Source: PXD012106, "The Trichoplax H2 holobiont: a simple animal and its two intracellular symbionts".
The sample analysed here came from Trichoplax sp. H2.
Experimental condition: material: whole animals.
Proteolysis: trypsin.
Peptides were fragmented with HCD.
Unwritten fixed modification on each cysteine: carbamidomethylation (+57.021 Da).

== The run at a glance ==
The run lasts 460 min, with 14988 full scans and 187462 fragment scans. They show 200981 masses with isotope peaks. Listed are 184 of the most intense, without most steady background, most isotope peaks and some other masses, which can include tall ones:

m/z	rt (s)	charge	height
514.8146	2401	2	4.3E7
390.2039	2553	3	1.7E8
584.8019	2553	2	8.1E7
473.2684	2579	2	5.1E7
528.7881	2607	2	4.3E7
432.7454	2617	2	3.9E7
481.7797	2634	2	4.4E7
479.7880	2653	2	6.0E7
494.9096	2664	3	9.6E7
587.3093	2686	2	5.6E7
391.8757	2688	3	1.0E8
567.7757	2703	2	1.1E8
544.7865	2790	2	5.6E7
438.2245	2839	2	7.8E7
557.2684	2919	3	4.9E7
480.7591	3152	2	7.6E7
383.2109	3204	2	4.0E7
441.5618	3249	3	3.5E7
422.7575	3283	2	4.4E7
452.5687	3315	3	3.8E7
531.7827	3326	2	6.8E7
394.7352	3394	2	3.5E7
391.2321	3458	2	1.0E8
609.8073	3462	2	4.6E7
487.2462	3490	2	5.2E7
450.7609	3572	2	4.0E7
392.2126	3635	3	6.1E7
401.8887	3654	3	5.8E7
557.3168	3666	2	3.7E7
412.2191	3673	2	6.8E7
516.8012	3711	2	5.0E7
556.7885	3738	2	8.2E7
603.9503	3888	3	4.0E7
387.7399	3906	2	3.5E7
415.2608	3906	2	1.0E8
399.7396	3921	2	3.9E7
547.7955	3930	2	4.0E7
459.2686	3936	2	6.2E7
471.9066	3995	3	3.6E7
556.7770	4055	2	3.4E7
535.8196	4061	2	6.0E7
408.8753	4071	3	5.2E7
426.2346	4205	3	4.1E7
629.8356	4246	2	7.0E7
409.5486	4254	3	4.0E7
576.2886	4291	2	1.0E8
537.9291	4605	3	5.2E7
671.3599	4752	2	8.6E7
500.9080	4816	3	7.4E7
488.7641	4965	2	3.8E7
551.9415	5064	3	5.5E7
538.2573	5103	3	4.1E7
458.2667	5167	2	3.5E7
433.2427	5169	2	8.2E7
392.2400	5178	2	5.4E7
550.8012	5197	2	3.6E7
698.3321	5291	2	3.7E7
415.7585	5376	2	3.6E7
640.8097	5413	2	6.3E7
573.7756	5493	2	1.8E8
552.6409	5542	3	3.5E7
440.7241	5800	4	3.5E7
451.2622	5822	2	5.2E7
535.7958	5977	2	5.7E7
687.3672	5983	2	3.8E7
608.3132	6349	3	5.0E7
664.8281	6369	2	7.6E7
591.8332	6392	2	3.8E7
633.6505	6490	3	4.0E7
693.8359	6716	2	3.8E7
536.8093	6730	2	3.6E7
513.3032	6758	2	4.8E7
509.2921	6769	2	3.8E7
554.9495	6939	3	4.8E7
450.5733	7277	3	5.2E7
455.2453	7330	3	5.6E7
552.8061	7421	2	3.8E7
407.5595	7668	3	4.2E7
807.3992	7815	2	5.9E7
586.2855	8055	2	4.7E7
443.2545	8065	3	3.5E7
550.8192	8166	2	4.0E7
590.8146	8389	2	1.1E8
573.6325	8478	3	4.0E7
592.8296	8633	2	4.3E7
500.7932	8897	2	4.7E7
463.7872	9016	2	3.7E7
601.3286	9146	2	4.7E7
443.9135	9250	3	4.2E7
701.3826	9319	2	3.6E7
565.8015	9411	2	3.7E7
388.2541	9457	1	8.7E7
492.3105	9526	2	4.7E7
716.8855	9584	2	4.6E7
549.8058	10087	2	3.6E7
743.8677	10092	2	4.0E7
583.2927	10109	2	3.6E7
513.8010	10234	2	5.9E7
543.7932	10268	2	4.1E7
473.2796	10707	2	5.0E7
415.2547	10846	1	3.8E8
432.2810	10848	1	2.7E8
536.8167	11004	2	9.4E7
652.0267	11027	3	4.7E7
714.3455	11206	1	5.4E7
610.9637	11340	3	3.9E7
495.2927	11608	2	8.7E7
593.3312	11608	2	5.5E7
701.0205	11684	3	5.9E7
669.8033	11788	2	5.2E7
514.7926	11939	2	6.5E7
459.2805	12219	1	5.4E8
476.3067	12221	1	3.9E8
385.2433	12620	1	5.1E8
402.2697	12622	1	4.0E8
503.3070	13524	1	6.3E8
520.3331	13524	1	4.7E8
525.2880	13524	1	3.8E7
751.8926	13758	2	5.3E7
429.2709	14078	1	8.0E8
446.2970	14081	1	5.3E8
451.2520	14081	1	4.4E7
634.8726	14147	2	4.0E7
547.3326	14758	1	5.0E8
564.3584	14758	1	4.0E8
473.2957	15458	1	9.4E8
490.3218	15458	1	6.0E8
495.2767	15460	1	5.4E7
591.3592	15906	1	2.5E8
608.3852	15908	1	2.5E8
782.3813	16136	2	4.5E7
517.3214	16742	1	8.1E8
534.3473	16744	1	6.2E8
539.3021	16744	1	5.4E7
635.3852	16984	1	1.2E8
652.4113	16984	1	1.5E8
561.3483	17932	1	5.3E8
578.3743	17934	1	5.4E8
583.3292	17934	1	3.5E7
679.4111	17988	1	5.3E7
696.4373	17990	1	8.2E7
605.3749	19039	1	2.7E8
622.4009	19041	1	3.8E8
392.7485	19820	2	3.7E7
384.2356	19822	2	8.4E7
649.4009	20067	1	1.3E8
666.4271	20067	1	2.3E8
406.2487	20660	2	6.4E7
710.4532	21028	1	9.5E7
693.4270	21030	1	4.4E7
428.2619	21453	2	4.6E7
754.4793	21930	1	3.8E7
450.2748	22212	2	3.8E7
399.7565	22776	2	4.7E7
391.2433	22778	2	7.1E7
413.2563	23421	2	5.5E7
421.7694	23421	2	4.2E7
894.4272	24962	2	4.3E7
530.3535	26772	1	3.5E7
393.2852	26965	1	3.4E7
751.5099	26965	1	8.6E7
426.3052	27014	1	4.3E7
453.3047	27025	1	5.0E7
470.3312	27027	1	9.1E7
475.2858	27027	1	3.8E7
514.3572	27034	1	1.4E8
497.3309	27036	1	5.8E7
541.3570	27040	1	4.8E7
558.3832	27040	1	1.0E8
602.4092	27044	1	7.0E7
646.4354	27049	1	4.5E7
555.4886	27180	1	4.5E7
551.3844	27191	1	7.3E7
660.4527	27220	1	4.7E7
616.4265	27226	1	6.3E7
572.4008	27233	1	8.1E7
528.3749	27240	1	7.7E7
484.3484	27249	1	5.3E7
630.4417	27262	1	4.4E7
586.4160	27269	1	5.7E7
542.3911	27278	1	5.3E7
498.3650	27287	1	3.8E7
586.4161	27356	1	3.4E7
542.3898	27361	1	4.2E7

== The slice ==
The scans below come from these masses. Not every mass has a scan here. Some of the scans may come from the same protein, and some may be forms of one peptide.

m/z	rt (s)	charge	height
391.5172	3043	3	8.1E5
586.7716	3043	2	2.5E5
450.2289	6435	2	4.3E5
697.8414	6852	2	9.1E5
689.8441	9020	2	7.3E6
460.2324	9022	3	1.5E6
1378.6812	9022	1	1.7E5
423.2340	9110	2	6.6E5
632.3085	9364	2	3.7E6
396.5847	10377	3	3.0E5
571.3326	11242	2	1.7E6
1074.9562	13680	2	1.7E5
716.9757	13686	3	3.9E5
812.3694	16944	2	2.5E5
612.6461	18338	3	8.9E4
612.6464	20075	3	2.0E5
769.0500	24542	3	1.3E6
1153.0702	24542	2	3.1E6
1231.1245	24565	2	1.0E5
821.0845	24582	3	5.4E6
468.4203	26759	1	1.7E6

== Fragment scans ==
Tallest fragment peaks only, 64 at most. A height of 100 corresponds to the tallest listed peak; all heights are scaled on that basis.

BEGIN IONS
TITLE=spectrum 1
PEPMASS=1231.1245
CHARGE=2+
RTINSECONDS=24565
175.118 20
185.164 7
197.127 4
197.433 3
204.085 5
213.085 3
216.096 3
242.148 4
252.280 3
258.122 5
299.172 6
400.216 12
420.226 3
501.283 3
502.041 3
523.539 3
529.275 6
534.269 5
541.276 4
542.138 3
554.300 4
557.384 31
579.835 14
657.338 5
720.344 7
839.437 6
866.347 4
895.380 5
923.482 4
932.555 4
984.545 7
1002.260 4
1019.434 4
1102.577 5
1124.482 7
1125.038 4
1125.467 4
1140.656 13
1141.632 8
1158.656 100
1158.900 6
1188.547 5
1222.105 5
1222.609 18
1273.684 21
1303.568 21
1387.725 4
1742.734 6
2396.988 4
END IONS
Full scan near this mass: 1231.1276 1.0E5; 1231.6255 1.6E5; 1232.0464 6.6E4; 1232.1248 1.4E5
Peptide call: AWTGLQSISEDDPELFDIIRR (prob. 90%)
Annotation: {"y1": 175.118, "y4": 557.384, "y7": 932.555, "y9": 1158.656, "y10": 1273.684, "b2": 258.122, "b5": 529.275, "b6": 657.338, "b11": 1188.547, "b12": 1303.568, "y9-H2O": 1140.656, "y9-NH3": 1141.632, "b8-H2O": 839.437, "a5": 501.283, "precursor-H2O(2+)": 1222.105, "precursor-NH3(2+)": 1222.609, "internal DP": 213.085, "internal QS": 216.096, "internal LQ": 242.148, "internal GLQ": 299.172, "internal TGLQ": 400.216}

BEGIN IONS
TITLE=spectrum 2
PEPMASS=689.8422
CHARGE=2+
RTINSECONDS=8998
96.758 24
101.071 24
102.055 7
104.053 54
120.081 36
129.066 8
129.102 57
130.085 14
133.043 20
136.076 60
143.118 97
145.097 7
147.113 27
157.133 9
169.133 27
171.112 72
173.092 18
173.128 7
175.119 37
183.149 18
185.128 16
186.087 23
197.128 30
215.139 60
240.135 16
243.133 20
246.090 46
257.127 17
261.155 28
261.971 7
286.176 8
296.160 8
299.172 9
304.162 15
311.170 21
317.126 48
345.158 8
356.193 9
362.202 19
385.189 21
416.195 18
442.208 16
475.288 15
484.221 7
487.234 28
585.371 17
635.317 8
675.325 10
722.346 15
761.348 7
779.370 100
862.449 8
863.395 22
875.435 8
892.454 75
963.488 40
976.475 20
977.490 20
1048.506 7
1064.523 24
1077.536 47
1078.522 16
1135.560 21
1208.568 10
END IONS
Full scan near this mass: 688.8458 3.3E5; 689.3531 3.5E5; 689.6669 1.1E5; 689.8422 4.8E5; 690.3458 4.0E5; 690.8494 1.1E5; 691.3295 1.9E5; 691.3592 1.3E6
Peptide call: AVMNALGSCLTNK (prob. 99%)
Annotation: {"y1": 147.113, "y2": 261.155, "y3": 362.202, "y4": 475.288, "y5": 635.317, "y6": 722.346, "y7": 779.370, "y8": 892.454, "y9": 963.488, "y10": 1077.536, "y11": 1208.568, "b2": 171.112, "b4": 416.195, "b5": 487.234, "y1-H2O": 129.102, "y1-NH3": 130.085, "y8-NH3": 875.435, "a2": 143.118, "internal AL-CO": 157.133, "internal AL": 185.128, "internal NA": 186.087, "internal LT-H2O": 197.128, "internal LT": 215.139, "internal MN": 246.090, "internal NAL": 299.172, "internal MNA": 317.126, "internal VMN": 345.158, "internal NALG": 356.193, "immonium M": 104.053, "immonium C(cam)": 133.043}

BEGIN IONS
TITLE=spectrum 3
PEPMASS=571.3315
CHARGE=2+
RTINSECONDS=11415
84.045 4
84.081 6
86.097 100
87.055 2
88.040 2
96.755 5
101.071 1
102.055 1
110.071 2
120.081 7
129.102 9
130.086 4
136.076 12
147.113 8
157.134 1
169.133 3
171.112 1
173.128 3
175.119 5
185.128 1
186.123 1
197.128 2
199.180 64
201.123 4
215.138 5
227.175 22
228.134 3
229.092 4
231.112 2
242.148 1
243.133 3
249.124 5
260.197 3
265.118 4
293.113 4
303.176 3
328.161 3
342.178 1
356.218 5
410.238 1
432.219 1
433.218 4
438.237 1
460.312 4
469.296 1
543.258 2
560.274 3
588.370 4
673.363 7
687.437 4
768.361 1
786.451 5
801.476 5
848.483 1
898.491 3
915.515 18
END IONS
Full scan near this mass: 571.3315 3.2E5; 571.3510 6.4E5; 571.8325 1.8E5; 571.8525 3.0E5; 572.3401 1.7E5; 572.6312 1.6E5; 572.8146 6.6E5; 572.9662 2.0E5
Peptide call: LLEILQEQR (prob. 99%)
Annotation: {"y1": 175.119, "y2": 303.176, "y3": 432.219, "y4": 560.274, "y5": 673.363, "y6": 786.451, "b2": 227.175, "b3": 356.218, "b4": 469.296, "y4-NH3": 543.258, "a2": 199.180, "internal LE-CO": 215.138, "internal LQ": 242.148, "internal LE": 243.133, "immonium E-H2O": 84.045, "immonium L/I": 86.097, "immonium Q": 101.071, "immonium E": 102.055}
Probable second peptide in the scan: LINNVQSLLK/2 at m/z 571.35, with y1 147.113, y2 260.197, y4 460.312, y5 588.370, y6 687.437, y7 801.476

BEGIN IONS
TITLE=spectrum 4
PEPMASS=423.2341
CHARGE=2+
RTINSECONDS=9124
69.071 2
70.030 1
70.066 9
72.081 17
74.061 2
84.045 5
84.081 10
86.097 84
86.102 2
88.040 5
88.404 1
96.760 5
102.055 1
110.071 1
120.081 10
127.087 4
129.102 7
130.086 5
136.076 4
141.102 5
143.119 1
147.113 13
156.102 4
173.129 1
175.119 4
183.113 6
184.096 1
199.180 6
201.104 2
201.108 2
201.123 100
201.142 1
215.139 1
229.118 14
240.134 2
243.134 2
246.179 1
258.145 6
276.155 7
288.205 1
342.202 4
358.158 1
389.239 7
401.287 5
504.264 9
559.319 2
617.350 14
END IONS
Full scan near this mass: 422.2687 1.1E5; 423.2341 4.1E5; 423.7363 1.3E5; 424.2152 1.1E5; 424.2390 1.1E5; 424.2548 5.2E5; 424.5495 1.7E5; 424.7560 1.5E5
Peptide call: DIIDIEK (prob. 98%)
Annotation: {"y1": 147.113, "y2": 276.155, "y3": 389.239, "y4": 504.264, "y5": 617.350, "b2": 229.118, "b3": 342.202, "y1-H2O": 129.102, "y1-NH3": 130.086, "y2-H2O": 258.145, "a1": 88.040, "a2": 201.123, "internal IE-CO": 215.139, "internal IE": 243.134, "internal DIE": 358.158, "immonium E-H2O": 84.045, "immonium K-NH3": 84.081, "immonium L/I": 86.097, "immonium E": 102.055}

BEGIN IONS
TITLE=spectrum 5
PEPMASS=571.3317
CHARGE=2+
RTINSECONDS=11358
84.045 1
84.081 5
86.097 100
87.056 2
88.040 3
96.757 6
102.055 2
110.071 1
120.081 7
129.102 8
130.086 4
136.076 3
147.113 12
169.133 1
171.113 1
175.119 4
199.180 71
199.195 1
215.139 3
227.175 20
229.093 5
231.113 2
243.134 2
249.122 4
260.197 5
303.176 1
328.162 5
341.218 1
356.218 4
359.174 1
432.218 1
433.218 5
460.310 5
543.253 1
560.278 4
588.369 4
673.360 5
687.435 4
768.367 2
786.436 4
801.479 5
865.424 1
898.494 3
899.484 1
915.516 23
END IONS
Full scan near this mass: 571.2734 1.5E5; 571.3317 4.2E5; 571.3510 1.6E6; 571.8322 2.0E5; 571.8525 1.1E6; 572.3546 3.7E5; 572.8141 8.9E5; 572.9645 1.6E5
Same precursor as scan 3. Shared peaks include that scan's b2, b3, y1, y2, y3, y4, y5 and y6.
Peptide call: LLEILQEQR (prob. 99%)
Annotation: {"y1": 175.119, "y2": 303.176, "y3": 432.218, "y4": 560.278, "y5": 673.360, "y6": 786.436, "b2": 227.175, "b3": 356.218, "y4-NH3": 543.253, "a2": 199.180, "internal LE-CO": 215.139, "internal LE": 243.134, "immonium E-H2O": 84.045, "immonium L/I": 86.097, "immonium E": 102.055}
Probable second peptide in the scan: LINNVQSLLK/2 at m/z 571.35, with y1 147.113, y2 260.197, b3 341.218, y4 460.310, y5 588.369, y6 687.435, y7 801.479

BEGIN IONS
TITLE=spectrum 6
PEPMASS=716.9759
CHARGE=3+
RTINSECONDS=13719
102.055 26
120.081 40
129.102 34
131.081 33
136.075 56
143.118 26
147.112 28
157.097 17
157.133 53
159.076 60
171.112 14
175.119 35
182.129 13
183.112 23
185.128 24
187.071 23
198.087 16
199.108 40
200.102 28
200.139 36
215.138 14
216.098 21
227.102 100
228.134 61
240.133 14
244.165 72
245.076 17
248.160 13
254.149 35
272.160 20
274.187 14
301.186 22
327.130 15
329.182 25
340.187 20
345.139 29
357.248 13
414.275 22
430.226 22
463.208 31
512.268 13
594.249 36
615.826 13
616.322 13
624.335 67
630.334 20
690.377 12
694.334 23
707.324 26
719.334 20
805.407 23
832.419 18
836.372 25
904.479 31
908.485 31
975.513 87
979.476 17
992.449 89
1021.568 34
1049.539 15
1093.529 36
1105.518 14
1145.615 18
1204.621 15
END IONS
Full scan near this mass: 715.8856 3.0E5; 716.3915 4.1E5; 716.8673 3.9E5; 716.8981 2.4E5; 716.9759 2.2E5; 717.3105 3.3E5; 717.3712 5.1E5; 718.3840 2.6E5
Peptide call: YYGGNQCIDEIELMCQR (prob. 90%)
Annotation: {"y1": 175.119, "y3": 463.208, "y4": 594.249, "y5": 707.324, "y6": 836.372, "b2": 327.130, "immonium E": 102.055, "immonium Y": 136.075}
Probable second peptide in the scan: SAEGIAVDEFGLPK/2 at m/z 716.87, with y1 147.112, b2 159.076, y2 244.165, b4 345.139, y3 357.248, y6 690.377, y7 805.407, y8 904.479, y9 975.513, y11 1145.615

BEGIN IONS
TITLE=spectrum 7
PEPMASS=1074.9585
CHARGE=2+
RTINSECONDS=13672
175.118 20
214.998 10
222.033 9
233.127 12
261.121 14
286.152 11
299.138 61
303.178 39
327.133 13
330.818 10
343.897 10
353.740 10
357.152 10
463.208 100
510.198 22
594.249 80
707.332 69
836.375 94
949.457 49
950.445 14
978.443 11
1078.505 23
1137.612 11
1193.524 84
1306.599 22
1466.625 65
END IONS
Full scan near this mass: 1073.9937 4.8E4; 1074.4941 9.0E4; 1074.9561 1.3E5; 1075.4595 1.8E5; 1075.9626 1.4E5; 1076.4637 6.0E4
Same neutral mass as scan 6, in a different charge state. Shared peaks include that scan's b2, y1, y3, y4, y5 and y6.
Peptide call: YYGGNQCIDEIELMCQR (prob. 99%)
Annotation: {"y1": 175.118, "y2": 303.178, "y3": 463.208, "y4": 594.249, "y5": 707.332, "y6": 836.375, "y7": 949.457, "y8": 1078.505, "y9": 1193.524, "y10": 1306.599, "y11": 1466.625, "b2": 327.133, "y2-NH3": 286.152, "a2": 299.138, "internal GGNQ": 357.152}

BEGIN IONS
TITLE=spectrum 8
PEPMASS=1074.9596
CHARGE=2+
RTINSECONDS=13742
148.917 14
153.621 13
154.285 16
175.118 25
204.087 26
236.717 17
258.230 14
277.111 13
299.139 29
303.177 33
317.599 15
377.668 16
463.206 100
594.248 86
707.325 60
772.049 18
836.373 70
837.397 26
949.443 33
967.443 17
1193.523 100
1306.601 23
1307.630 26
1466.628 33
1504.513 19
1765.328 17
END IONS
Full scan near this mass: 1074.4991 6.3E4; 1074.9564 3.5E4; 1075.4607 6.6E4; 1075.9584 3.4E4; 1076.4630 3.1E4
The same neutral mass as scan 6, at another charge and at about the same time. The peaks in common include scan 6's y1, y3, y4, y5 and y6.
Peptide call: YYGGNQCIDEIELMCQR (prob. 99%)
Annotation: {"y1": 175.118, "y2": 303.177, "y3": 463.206, "y4": 594.248, "y5": 707.325, "y6": 836.373, "y7": 949.443, "y9": 1193.523, "y10": 1306.601, "y11": 1466.628, "a2": 299.139}

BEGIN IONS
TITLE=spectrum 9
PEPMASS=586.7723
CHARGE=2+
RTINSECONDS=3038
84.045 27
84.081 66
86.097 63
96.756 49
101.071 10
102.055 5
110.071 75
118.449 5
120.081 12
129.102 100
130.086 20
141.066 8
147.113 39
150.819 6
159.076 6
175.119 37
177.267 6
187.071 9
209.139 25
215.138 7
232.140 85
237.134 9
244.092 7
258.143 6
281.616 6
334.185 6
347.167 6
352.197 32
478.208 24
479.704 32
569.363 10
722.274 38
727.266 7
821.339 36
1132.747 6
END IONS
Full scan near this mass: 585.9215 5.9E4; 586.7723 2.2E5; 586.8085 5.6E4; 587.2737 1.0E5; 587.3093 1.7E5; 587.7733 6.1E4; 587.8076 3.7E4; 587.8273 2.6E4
Peptide call: LTHVEDMN(deam)GR (prob. 99%)
Annotation: {"y1": 175.119, "y2": 232.140, "y3": 347.167, "y4": 478.208, "y6": 722.274, "y7": 821.339, "y8(2+)": 479.704, "b2": 215.138, "b3": 352.197, "b3-H2O": 334.185, "internal HV-CO": 209.139, "internal HV": 237.134, "immonium E-H2O": 84.045, "immonium L/I": 86.097, "immonium E": 102.055, "immonium H": 110.071}

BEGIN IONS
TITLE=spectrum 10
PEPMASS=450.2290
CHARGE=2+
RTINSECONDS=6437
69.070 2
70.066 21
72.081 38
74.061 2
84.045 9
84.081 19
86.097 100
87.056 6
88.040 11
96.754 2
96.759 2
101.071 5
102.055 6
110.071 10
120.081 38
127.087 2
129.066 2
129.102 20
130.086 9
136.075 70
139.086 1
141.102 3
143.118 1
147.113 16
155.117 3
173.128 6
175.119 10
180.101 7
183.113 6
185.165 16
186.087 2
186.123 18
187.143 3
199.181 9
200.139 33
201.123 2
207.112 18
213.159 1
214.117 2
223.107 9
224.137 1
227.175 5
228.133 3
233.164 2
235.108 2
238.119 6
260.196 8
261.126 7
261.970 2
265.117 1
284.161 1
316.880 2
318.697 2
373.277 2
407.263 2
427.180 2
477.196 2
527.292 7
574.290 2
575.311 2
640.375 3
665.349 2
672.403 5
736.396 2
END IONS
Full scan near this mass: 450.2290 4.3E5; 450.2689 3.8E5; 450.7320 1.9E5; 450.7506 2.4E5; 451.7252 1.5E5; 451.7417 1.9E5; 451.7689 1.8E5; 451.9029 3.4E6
Peptide call: YAEEFIK (prob. 60%)
Annotation: {"y1": 147.113, "y2": 260.196, "y3": 407.263, "y5": 665.349, "b2": 235.108, "y1-H2O": 129.102, "y1-NH3": 130.086, "a2": 207.112, "internal AEEF": 477.196, "immonium E-H2O": 84.045, "immonium K-NH3": 84.081, "immonium L/I": 86.097, "immonium E": 102.055, "immonium F": 120.081, "immonium Y": 136.075}

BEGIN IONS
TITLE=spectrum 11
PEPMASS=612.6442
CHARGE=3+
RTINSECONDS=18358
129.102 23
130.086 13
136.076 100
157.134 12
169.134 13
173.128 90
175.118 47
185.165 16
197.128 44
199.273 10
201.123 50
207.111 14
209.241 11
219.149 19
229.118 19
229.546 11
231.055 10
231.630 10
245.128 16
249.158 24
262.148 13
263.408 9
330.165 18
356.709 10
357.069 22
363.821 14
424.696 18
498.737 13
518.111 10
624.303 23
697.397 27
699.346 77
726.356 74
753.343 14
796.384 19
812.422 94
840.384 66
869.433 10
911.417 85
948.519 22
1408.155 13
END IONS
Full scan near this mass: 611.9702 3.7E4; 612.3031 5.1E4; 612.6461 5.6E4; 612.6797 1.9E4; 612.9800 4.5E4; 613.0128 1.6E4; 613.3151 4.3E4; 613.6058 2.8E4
Peptide call: QRGDLELIASENFTSR (prob. 99%)
Annotation: {"y1": 175.118, "y2": 262.148, "y5": 624.303, "y6": 753.343, "y7": 840.384, "y8": 911.417, "b6": 699.346, "b7": 812.422, "y2-NH3": 245.128}

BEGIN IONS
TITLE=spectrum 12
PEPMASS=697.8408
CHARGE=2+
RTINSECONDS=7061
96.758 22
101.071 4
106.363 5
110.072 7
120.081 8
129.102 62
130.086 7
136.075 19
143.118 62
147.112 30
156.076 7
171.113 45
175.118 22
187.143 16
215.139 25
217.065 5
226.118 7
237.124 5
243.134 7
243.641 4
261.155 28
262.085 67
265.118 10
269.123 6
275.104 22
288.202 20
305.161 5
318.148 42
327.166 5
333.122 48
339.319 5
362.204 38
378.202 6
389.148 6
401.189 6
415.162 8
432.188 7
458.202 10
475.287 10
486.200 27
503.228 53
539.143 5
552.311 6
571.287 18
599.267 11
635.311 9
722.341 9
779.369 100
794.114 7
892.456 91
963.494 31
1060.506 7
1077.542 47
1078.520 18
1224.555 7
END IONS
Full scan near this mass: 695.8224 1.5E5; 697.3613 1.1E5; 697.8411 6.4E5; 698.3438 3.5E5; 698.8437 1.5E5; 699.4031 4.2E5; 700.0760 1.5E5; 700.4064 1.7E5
Relative to scan 2, this peptide measures about 16.00 Da heavier. Shared peaks include scan 2's y3, y4, y5, y6, y7, y8, y9 and y10. Shifted by that mass: scan 2's b4 to 432.188, b5 to 503.228, y11 to 1224.555.
Peptide call: AVM(ox)NALGSCLTNK (prob. 99%)
Annotation: {"y1": 147.112, "y2": 261.155, "y3": 362.204, "y4": 475.287, "y5": 635.311, "y6": 722.341, "y7": 779.369, "y8": 892.456, "y9": 963.494, "y10": 1077.542, "y11": 1224.555, "b2": 171.113, "b3": 318.148, "b4": 432.188, "b5": 503.228, "y1-H2O": 129.102, "y1-NH3": 130.086, "y10-NH3": 1060.506, "b4-NH3": 415.162, "b5-NH3": 486.200, "b6-CH4SO": 552.311, "a2": 143.118, "internal LT-CO": 187.143, "internal LT": 215.139, "internal M(ox)N": 262.085, "internal M(ox)NA": 333.122}

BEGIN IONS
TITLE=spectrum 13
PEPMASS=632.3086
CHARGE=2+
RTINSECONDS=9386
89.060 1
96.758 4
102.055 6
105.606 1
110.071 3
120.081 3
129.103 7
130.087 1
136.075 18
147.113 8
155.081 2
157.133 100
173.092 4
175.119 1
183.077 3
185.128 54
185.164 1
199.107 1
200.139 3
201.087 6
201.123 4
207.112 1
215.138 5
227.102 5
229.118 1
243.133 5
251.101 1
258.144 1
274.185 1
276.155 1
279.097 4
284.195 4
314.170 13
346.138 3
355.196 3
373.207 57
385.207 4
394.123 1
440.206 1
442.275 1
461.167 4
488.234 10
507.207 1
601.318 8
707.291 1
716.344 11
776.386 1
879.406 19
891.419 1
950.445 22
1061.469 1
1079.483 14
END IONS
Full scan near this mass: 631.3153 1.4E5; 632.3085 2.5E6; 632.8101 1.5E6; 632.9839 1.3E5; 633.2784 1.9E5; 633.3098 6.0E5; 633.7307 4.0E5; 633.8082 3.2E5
Peptide call: ALEAYDLDPEK (prob. 99%)
Annotation: {"y1": 147.113, "y2": 276.155, "y3": 373.207, "y4": 488.234, "y5": 601.318, "y6": 716.344, "y7": 879.406, "y7(2+)": 440.206, "y8": 950.445, "y9": 1079.483, "b2": 185.128, "b3": 314.170, "b4": 385.207, "b7": 776.386, "y1-H2O": 129.103, "y1-NH3": 130.087, "y2-H2O": 258.144, "y3-H2O": 355.196, "y9-H2O": 1061.469, "a2": 157.133, "internal EA-CO": 173.092, "internal EA-H2O": 183.077, "internal PE-CO": 199.107, "internal EA": 201.087, "internal DL-CO": 201.123, "internal LE-CO": 215.138, "internal PE": 227.102, "internal DL": 229.118, "internal LE": 243.133, "internal YD-CO": 251.101, "internal YD": 279.097, "internal YDLD": 507.207, "immonium E": 102.055, "immonium Y": 136.075}

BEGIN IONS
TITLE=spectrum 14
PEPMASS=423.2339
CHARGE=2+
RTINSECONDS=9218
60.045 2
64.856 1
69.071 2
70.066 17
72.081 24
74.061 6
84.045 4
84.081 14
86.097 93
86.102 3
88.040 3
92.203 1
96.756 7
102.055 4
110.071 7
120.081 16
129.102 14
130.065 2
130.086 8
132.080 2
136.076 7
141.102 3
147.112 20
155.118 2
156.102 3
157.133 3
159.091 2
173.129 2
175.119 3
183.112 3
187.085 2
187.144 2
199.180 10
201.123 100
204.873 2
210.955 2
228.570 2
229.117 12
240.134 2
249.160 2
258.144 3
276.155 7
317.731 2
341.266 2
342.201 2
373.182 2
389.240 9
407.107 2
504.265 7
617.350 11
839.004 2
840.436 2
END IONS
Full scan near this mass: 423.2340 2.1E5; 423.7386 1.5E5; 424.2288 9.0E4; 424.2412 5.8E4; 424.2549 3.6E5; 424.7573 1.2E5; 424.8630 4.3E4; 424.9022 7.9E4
The same precursor as scan 4, but 2 min later. Recurring here: that scan's b2, b3, y1, y2, y3, y4 and y5.
Peptide call: DIIDIEK (prob. 98%)
Annotation: {"y1": 147.112, "y2": 276.155, "y3": 389.240, "y4": 504.265, "y5": 617.350, "b2": 229.117, "b3": 342.201, "y1-H2O": 129.102, "y1-NH3": 130.086, "y2-H2O": 258.144, "a1": 88.040, "a2": 201.123, "immonium E-H2O": 84.045, "immonium K-NH3": 84.081, "immonium L/I": 86.097, "immonium E": 102.055}

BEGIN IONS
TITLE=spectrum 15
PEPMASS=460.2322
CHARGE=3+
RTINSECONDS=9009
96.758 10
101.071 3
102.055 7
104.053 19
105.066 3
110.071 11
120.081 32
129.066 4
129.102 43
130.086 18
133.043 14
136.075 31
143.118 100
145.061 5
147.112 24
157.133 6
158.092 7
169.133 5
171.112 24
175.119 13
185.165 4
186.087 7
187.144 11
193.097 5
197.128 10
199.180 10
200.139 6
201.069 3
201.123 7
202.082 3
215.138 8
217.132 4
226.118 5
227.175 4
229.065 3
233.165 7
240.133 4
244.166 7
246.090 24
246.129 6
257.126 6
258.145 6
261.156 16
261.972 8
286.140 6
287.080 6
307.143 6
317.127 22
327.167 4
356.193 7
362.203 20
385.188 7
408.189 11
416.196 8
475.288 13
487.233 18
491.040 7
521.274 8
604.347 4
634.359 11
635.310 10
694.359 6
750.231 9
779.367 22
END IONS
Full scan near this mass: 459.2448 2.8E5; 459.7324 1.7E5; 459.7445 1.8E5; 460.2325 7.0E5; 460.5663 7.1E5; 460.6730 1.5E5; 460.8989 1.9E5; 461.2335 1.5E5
The same neutral mass as scan 2, in a different charge state and at about the same time. The peaks in common include that scan's b2, b4, b5, y1, y2, y3, y4 and y7.
Peptide call: AVMNALGSCLTNK (prob. 99%)
Annotation: {"y1": 147.112, "y2": 261.156, "y3": 362.203, "y4": 475.288, "y7": 779.367, "b2": 171.112, "b4": 416.196, "b5": 487.233, "y1-H2O": 129.102, "y1-NH3": 130.086, "a2": 143.118, "internal LGS-H2O": 240.133, "internal LGS": 258.145, "internal MNA": 317.127, "internal NALG": 356.193, "immonium M": 104.053, "immonium C(cam)": 133.043}

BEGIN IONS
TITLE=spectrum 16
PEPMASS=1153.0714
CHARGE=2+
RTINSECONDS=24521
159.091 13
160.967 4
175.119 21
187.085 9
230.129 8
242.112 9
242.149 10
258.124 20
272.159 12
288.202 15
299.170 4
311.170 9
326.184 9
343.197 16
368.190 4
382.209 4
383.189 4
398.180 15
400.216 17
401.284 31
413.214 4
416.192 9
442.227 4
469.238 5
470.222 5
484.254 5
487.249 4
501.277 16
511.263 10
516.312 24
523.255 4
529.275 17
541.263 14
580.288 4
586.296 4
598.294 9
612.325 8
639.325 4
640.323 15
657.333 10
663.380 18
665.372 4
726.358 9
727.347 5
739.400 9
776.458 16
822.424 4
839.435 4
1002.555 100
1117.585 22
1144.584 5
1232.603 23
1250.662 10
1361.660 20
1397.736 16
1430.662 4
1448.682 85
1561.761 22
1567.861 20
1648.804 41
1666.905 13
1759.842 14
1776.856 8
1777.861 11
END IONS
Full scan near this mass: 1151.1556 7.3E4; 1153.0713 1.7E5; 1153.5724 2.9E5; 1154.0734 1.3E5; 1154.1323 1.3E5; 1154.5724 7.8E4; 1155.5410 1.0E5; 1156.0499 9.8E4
Against scan 1, this peptide measures about 156.11 Da lighter. The peaks in common include scan 1's b2, b5, b6 and y1. Shifted by that mass: scan 1's y4 to 401.284 (y3 here), y7 to 776.458 (y6 here), y9 to 1002.555 (y8 here), y10 to 1117.585 (y9 here).
Peptide call: AWTGLQSISEDDPELFDIIR (prob. 99%)
Annotation: {"y1": 175.119, "y2": 288.202, "y3": 401.284, "y4": 516.312, "y5": 663.380, "y6": 776.458, "y8": 1002.555, "y9": 1117.585, "y10": 1232.603, "y11": 1361.660, "y12": 1448.682, "y13": 1561.761, "y14": 1648.804, "y15": 1776.856, "b2": 258.124, "b4": 416.192, "b5": 529.275, "b6": 657.333, "y12-H2O": 1430.662, "y15-NH3": 1759.842, "b4-H2O": 398.180, "b5-H2O": 511.263, "b6-H2O": 639.325, "b7-H2O": 726.358, "b7-NH3": 727.347, "b8-H2O": 839.435, "a2": 230.129, "a5": 501.277, "internal LQ": 242.149, "internal TGL": 272.159, "internal GLQ": 299.170, "internal TGLQ": 400.216, "internal PELF": 487.249, "immonium W": 159.091, "y15 M+1": 1777.861}

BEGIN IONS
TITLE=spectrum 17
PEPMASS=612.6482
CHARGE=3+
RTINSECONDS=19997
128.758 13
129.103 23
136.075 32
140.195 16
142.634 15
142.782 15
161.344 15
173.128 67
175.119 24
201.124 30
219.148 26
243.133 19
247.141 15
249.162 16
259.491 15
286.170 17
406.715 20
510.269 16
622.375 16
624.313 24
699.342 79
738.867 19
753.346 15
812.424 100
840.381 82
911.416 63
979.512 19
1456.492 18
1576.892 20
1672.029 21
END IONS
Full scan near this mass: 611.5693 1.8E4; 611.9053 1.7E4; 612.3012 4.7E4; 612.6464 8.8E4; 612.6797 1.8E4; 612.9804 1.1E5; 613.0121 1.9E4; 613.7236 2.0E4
Same precursor as scan 11, but 27 min later. The peaks in common include scan 11's b6, b7, y1, y5, y6, y7 and y8.
Peptide call: QRGDLELIASENFTSR (prob. 99%)
Annotation: {"y1": 175.119, "y4": 510.269, "y5": 624.313, "y6": 753.346, "y7": 840.381, "y8": 911.416, "b6": 699.342, "b7": 812.424, "b7(2+)": 406.715, "y13-H2O(2+)": 738.867, "b9-NH3": 979.512, "internal LE": 243.133}

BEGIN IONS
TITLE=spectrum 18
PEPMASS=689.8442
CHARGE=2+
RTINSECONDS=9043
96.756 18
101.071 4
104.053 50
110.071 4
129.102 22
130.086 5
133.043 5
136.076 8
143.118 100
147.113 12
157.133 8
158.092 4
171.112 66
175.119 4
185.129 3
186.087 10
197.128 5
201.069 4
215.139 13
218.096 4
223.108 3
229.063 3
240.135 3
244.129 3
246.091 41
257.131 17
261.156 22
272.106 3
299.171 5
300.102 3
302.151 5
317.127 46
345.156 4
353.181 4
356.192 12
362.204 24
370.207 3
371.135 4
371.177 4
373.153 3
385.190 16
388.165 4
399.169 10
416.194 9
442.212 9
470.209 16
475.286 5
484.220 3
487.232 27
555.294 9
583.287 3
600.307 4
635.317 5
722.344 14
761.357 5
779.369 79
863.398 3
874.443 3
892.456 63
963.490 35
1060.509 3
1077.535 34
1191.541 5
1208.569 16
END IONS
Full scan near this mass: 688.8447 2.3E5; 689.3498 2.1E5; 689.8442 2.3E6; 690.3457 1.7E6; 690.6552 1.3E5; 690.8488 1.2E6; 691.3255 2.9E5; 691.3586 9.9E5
Same neutral mass as scan 15, in a different charge state. Shared peaks include scan 15's b2, b4, b5, y1, y2, y3, y4 and y7.
Peptide call: AVMNALGSCLTNK (prob. 99%)
Annotation: {"y1": 147.113, "y2": 261.156, "y3": 362.204, "y4": 475.286, "y5": 635.317, "y6": 722.344, "y7": 779.369, "y8": 892.456, "y9": 963.490, "y10": 1077.535, "y11": 1208.569, "b2": 171.112, "b3": 302.151, "b4": 416.194, "b5": 487.232, "b6": 600.307, "y1-H2O": 129.102, "y1-NH3": 130.086, "y2-NH3": 244.129, "y7-H2O": 761.357, "y8-H2O": 874.443, "y10-NH3": 1060.509, "y11-NH3": 1191.541, "b4-NH3": 399.169, "b5-NH3": 470.209, "b6-NH3": 583.287, "a2": 143.118, "internal AL-CO": 157.133, "internal NA-CO": 158.092, "internal AL": 185.129, "internal NA": 186.087, "internal LT-H2O": 197.128, "internal LT": 215.139, "internal MN-CO": 218.096, "internal MN": 246.091, "internal NAL": 299.171, "internal MNA": 317.127, "internal VMN": 345.156, "internal NALG": 356.192, "immonium M": 104.053, "immonium C(cam)": 133.043}

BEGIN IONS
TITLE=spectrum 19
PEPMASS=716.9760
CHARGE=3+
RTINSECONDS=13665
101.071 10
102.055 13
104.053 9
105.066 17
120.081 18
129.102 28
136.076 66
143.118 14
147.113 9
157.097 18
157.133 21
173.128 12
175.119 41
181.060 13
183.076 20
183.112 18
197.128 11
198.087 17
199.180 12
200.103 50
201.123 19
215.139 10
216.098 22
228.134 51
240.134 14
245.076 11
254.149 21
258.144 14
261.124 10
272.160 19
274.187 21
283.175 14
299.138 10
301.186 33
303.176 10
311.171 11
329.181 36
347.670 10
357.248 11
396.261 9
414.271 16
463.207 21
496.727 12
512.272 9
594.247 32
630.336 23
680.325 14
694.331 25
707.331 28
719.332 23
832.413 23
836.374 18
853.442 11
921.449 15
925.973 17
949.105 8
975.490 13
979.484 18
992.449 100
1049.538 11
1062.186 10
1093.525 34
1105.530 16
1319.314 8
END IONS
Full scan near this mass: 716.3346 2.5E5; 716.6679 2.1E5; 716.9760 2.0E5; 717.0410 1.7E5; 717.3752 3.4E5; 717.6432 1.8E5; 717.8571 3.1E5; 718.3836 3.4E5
Same precursor as scan 6. Shared peaks include that scan's y1, y3, y4, y5 and y6.
Peptide call: YYGGNQCIDEIELMCQR (prob. 90%)
Annotation: {"y1": 175.119, "y2": 303.176, "y3": 463.207, "y4": 594.247, "y5": 707.331, "y6": 836.374, "a2": 299.138, "immonium Q": 101.071, "immonium E": 102.055, "immonium M": 104.053, "immonium Y": 136.076}

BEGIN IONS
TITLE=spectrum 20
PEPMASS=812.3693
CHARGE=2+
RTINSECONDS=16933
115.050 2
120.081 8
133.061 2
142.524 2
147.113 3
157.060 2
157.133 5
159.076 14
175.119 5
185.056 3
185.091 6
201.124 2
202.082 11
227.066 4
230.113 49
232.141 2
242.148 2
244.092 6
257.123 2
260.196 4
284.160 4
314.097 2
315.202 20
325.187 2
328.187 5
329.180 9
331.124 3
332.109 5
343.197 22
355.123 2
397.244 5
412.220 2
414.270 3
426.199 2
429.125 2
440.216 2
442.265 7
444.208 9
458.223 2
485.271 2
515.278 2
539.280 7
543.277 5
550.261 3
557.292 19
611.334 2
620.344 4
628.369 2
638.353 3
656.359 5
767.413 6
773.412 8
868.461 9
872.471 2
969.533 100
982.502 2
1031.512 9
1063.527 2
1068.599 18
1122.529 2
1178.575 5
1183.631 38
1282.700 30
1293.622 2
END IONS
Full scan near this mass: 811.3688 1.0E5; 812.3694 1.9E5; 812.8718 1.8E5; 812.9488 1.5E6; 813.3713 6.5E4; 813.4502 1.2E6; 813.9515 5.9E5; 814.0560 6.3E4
Peptide call: SNEDFYTFCSLLK (prob. 90%)
Annotation: {"y1": 147.113, "y2": 260.196, "y5": 620.344, "y6": 767.413, "y7": 868.461, "y8": 1031.512, "y9": 1178.575, "y10": 1293.622, "b2": 202.082, "b3": 331.124, "b2-NH3": 185.056, "b3-NH3": 314.097, "b4-NH3": 429.125, "immonium F": 120.081}
Probable second peptide in the scan: TGAIVDVPVGEELLGR/2 at m/z 812.95, with b2 159.076, y1 175.119, b3 230.113, y2 232.141, b4 343.197, b5 442.265, b6 557.292, b7 656.359, y7 773.412, y9 969.533, y10 1068.599, y11 1183.631, y12 1282.700

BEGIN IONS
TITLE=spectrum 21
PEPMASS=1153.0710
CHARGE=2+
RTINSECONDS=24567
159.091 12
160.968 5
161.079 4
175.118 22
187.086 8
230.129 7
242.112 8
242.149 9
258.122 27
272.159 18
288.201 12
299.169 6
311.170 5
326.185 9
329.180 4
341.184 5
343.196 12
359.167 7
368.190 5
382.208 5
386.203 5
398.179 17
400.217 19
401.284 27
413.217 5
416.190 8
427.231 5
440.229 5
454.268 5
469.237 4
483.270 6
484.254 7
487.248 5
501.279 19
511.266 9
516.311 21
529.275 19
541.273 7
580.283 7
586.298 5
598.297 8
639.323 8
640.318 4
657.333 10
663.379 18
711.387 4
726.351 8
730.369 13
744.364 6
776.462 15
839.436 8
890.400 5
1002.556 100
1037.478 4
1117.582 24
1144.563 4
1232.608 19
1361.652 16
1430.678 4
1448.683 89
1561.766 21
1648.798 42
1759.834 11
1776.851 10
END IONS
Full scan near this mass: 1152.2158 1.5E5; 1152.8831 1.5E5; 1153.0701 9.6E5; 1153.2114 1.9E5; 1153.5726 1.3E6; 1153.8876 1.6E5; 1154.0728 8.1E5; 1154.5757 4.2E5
The same precursor as scan 16. The peaks in common include scan 16's y8, y9, y10, y11, y12, y13, y14 and y15.
Peptide call: AWTGLQSISEDDPELFDIIR (prob. 99%)
Annotation: {"y1": 175.118, "y2": 288.201, "y3": 401.284, "y4": 516.311, "y5": 663.379, "y6": 776.462, "y8": 1002.556, "y9": 1117.582, "y10": 1232.608, "y11": 1361.652, "y12": 1448.683, "y13": 1561.766, "y14": 1648.798, "y15": 1776.851, "b2": 258.122, "b3": 359.167, "b4": 416.190, "b5": 529.275, "b6": 657.333, "b7": 744.364, "y12-H2O": 1430.678, "y15-NH3": 1759.834, "b4-H2O": 398.179, "b5-H2O": 511.266, "b6-H2O": 639.323, "b7-H2O": 726.351, "b8-H2O": 839.436, "a2": 230.129, "a5": 501.279, "internal LQ": 242.149, "internal TGL": 272.159, "internal GLQ": 299.169, "internal LQS-H2O": 311.170, "internal LQS": 329.180, "internal GLQS": 386.203, "internal TGLQ": 400.217, "immonium W": 159.091}

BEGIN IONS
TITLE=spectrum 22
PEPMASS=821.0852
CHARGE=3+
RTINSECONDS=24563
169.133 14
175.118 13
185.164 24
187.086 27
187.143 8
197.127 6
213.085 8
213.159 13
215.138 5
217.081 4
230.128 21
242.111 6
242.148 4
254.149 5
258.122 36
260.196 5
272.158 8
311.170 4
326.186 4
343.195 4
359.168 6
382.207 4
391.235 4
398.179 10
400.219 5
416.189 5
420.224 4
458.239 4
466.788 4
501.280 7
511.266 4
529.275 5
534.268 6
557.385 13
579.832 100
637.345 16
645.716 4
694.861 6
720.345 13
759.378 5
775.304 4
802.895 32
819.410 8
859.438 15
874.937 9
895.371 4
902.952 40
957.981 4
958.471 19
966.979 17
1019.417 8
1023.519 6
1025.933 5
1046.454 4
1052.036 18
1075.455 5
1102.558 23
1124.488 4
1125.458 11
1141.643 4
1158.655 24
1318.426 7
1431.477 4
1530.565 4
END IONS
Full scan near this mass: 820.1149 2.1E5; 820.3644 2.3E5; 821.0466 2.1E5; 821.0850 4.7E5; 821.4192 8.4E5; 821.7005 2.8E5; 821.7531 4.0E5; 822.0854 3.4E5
Same neutral mass as scan 1, in a different charge state and at about the same time. Recurring here: scan 1's b2, b5, y1, y4 and y9.
Peptide call: AWTGLQSISEDDPELFDIIRR (prob. 99%)
Annotation: {"y1": 175.118, "y4": 557.385, "y7(2+)": 466.788, "y9": 1158.655, "y9(2+)": 579.832, "y10(2+)": 637.345, "y11(2+)": 694.861, "y12(2+)": 759.378, "y13(2+)": 802.895, "y14(2+)": 859.438, "y15(2+)": 902.952, "y16(2+)": 966.979, "y17(2+)": 1023.519, "y18(2+)": 1052.036, "y19(2+)": 1102.558, "b2": 258.122, "b3": 359.168, "b4": 416.189, "b5": 529.275, "y16-H2O(2+)": 957.981, "y16-NH3(2+)": 958.471, "b4-H2O": 398.179, "b5-H2O": 511.266, "a2": 230.128, "a5": 501.280, "internal DP": 213.085, "internal SE": 217.081, "internal LQ": 242.148, "internal TGL-H2O": 254.149, "internal TGL": 272.158, "internal TGLQ": 400.219, "internal WTGL": 458.239}

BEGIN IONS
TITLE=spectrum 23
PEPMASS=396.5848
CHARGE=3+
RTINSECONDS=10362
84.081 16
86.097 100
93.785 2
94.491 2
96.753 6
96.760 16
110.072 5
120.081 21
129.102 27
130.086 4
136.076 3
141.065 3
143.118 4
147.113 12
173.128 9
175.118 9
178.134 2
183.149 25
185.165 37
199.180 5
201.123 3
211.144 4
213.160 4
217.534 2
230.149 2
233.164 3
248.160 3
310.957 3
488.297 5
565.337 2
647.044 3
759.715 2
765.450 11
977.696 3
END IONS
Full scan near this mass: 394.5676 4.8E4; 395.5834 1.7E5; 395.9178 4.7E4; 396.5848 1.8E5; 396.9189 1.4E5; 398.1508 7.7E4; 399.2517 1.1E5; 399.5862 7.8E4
Peptide call: IVPIKELFTK (prob. 80%)
Annotation: {"y1": 147.113, "y2": 248.160, "y6": 765.450, "y8(2+)": 488.297, "b2": 213.160, "y1-H2O": 129.102, "y1-NH3": 130.086, "y2-H2O": 230.149, "a2": 185.165, "internal PI-CO": 183.149, "internal PI": 211.144, "immonium K-NH3": 84.081, "immonium L/I": 86.097, "immonium F": 120.081}

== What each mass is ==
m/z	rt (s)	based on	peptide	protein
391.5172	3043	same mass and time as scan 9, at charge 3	LTHVEDMN(deam)GR	CARD domain-containing protein (B3S616)
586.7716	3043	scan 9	LTHVEDMN(deam)GR	CARD domain-containing protein (B3S616)
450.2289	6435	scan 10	YAEEFIK (uncertain)	CARD domain-containing protein (B3S616), if the peptide is right
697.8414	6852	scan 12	AVM(ox)NALGSCLTNK	glycine hydroxymethyltransferase (B3RMF1)
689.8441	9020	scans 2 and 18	AVMNALGSCLTNK	glycine hydroxymethyltransferase (B3RMF1)
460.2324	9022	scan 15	AVMNALGSCLTNK	glycine hydroxymethyltransferase (B3RMF1)
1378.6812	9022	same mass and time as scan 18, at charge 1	AVMNALGSCLTNK	glycine hydroxymethyltransferase (B3RMF1)
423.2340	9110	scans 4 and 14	DIIDIEK	CARD domain-containing protein (B3S616)
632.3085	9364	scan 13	ALEAYDLDPEK	glycine hydroxymethyltransferase (B3RMF1)
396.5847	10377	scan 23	IVPIKELFTK (uncertain)	CARD domain-containing protein (B3S616), if the peptide is right
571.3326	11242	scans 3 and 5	LLEILQEQR	CARD domain-containing protein (B3S616)
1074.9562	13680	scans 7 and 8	YYGGNQCIDEIELMCQR	glycine hydroxymethyltransferase (B3RMF1)
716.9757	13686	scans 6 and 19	YYGGNQCIDEIELMCQR	glycine hydroxymethyltransferase (B3RMF1)
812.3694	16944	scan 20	SNEDFYTFCSLLK	CARD domain-containing protein (B3S616)
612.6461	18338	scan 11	QRGDLELIASENFTSR	glycine hydroxymethyltransferase (B3RMF1)
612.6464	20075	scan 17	QRGDLELIASENFTSR	glycine hydroxymethyltransferase (B3RMF1)
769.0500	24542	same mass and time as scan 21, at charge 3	AWTGLQSISEDDPELFDIIR	glycine hydroxymethyltransferase (B3RMF1)
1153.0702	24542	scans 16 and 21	AWTGLQSISEDDPELFDIIR	glycine hydroxymethyltransferase (B3RMF1)
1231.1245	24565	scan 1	AWTGLQSISEDDPELFDIIRR	glycine hydroxymethyltransferase (B3RMF1)
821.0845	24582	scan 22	AWTGLQSISEDDPELFDIIRR	glycine hydroxymethyltransferase (B3RMF1)
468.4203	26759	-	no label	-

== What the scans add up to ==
- Scans 1, 2, 6, 7, 8, 11, 12, 13, 15, 16, 17, 18, 19, 21 and 22: 6 peptides of glycine hydroxymethyltransferase (TRIADDRAFT_53932, B3RMF1, Trichoplax adhaerens). These scans cover residues 32-52, 57-85, 95-111 and 113-123 of its 532 residues.
- Scans 3, 4, 5, 9, 14 and 20: 4 peptides of CARD domain-containing protein (TRIADDRAFT_59577, B3S616, Trichoplax adhaerens). These scans cover residues 41-79 of its 133 residues. Scans 10 and 23 may belong here too.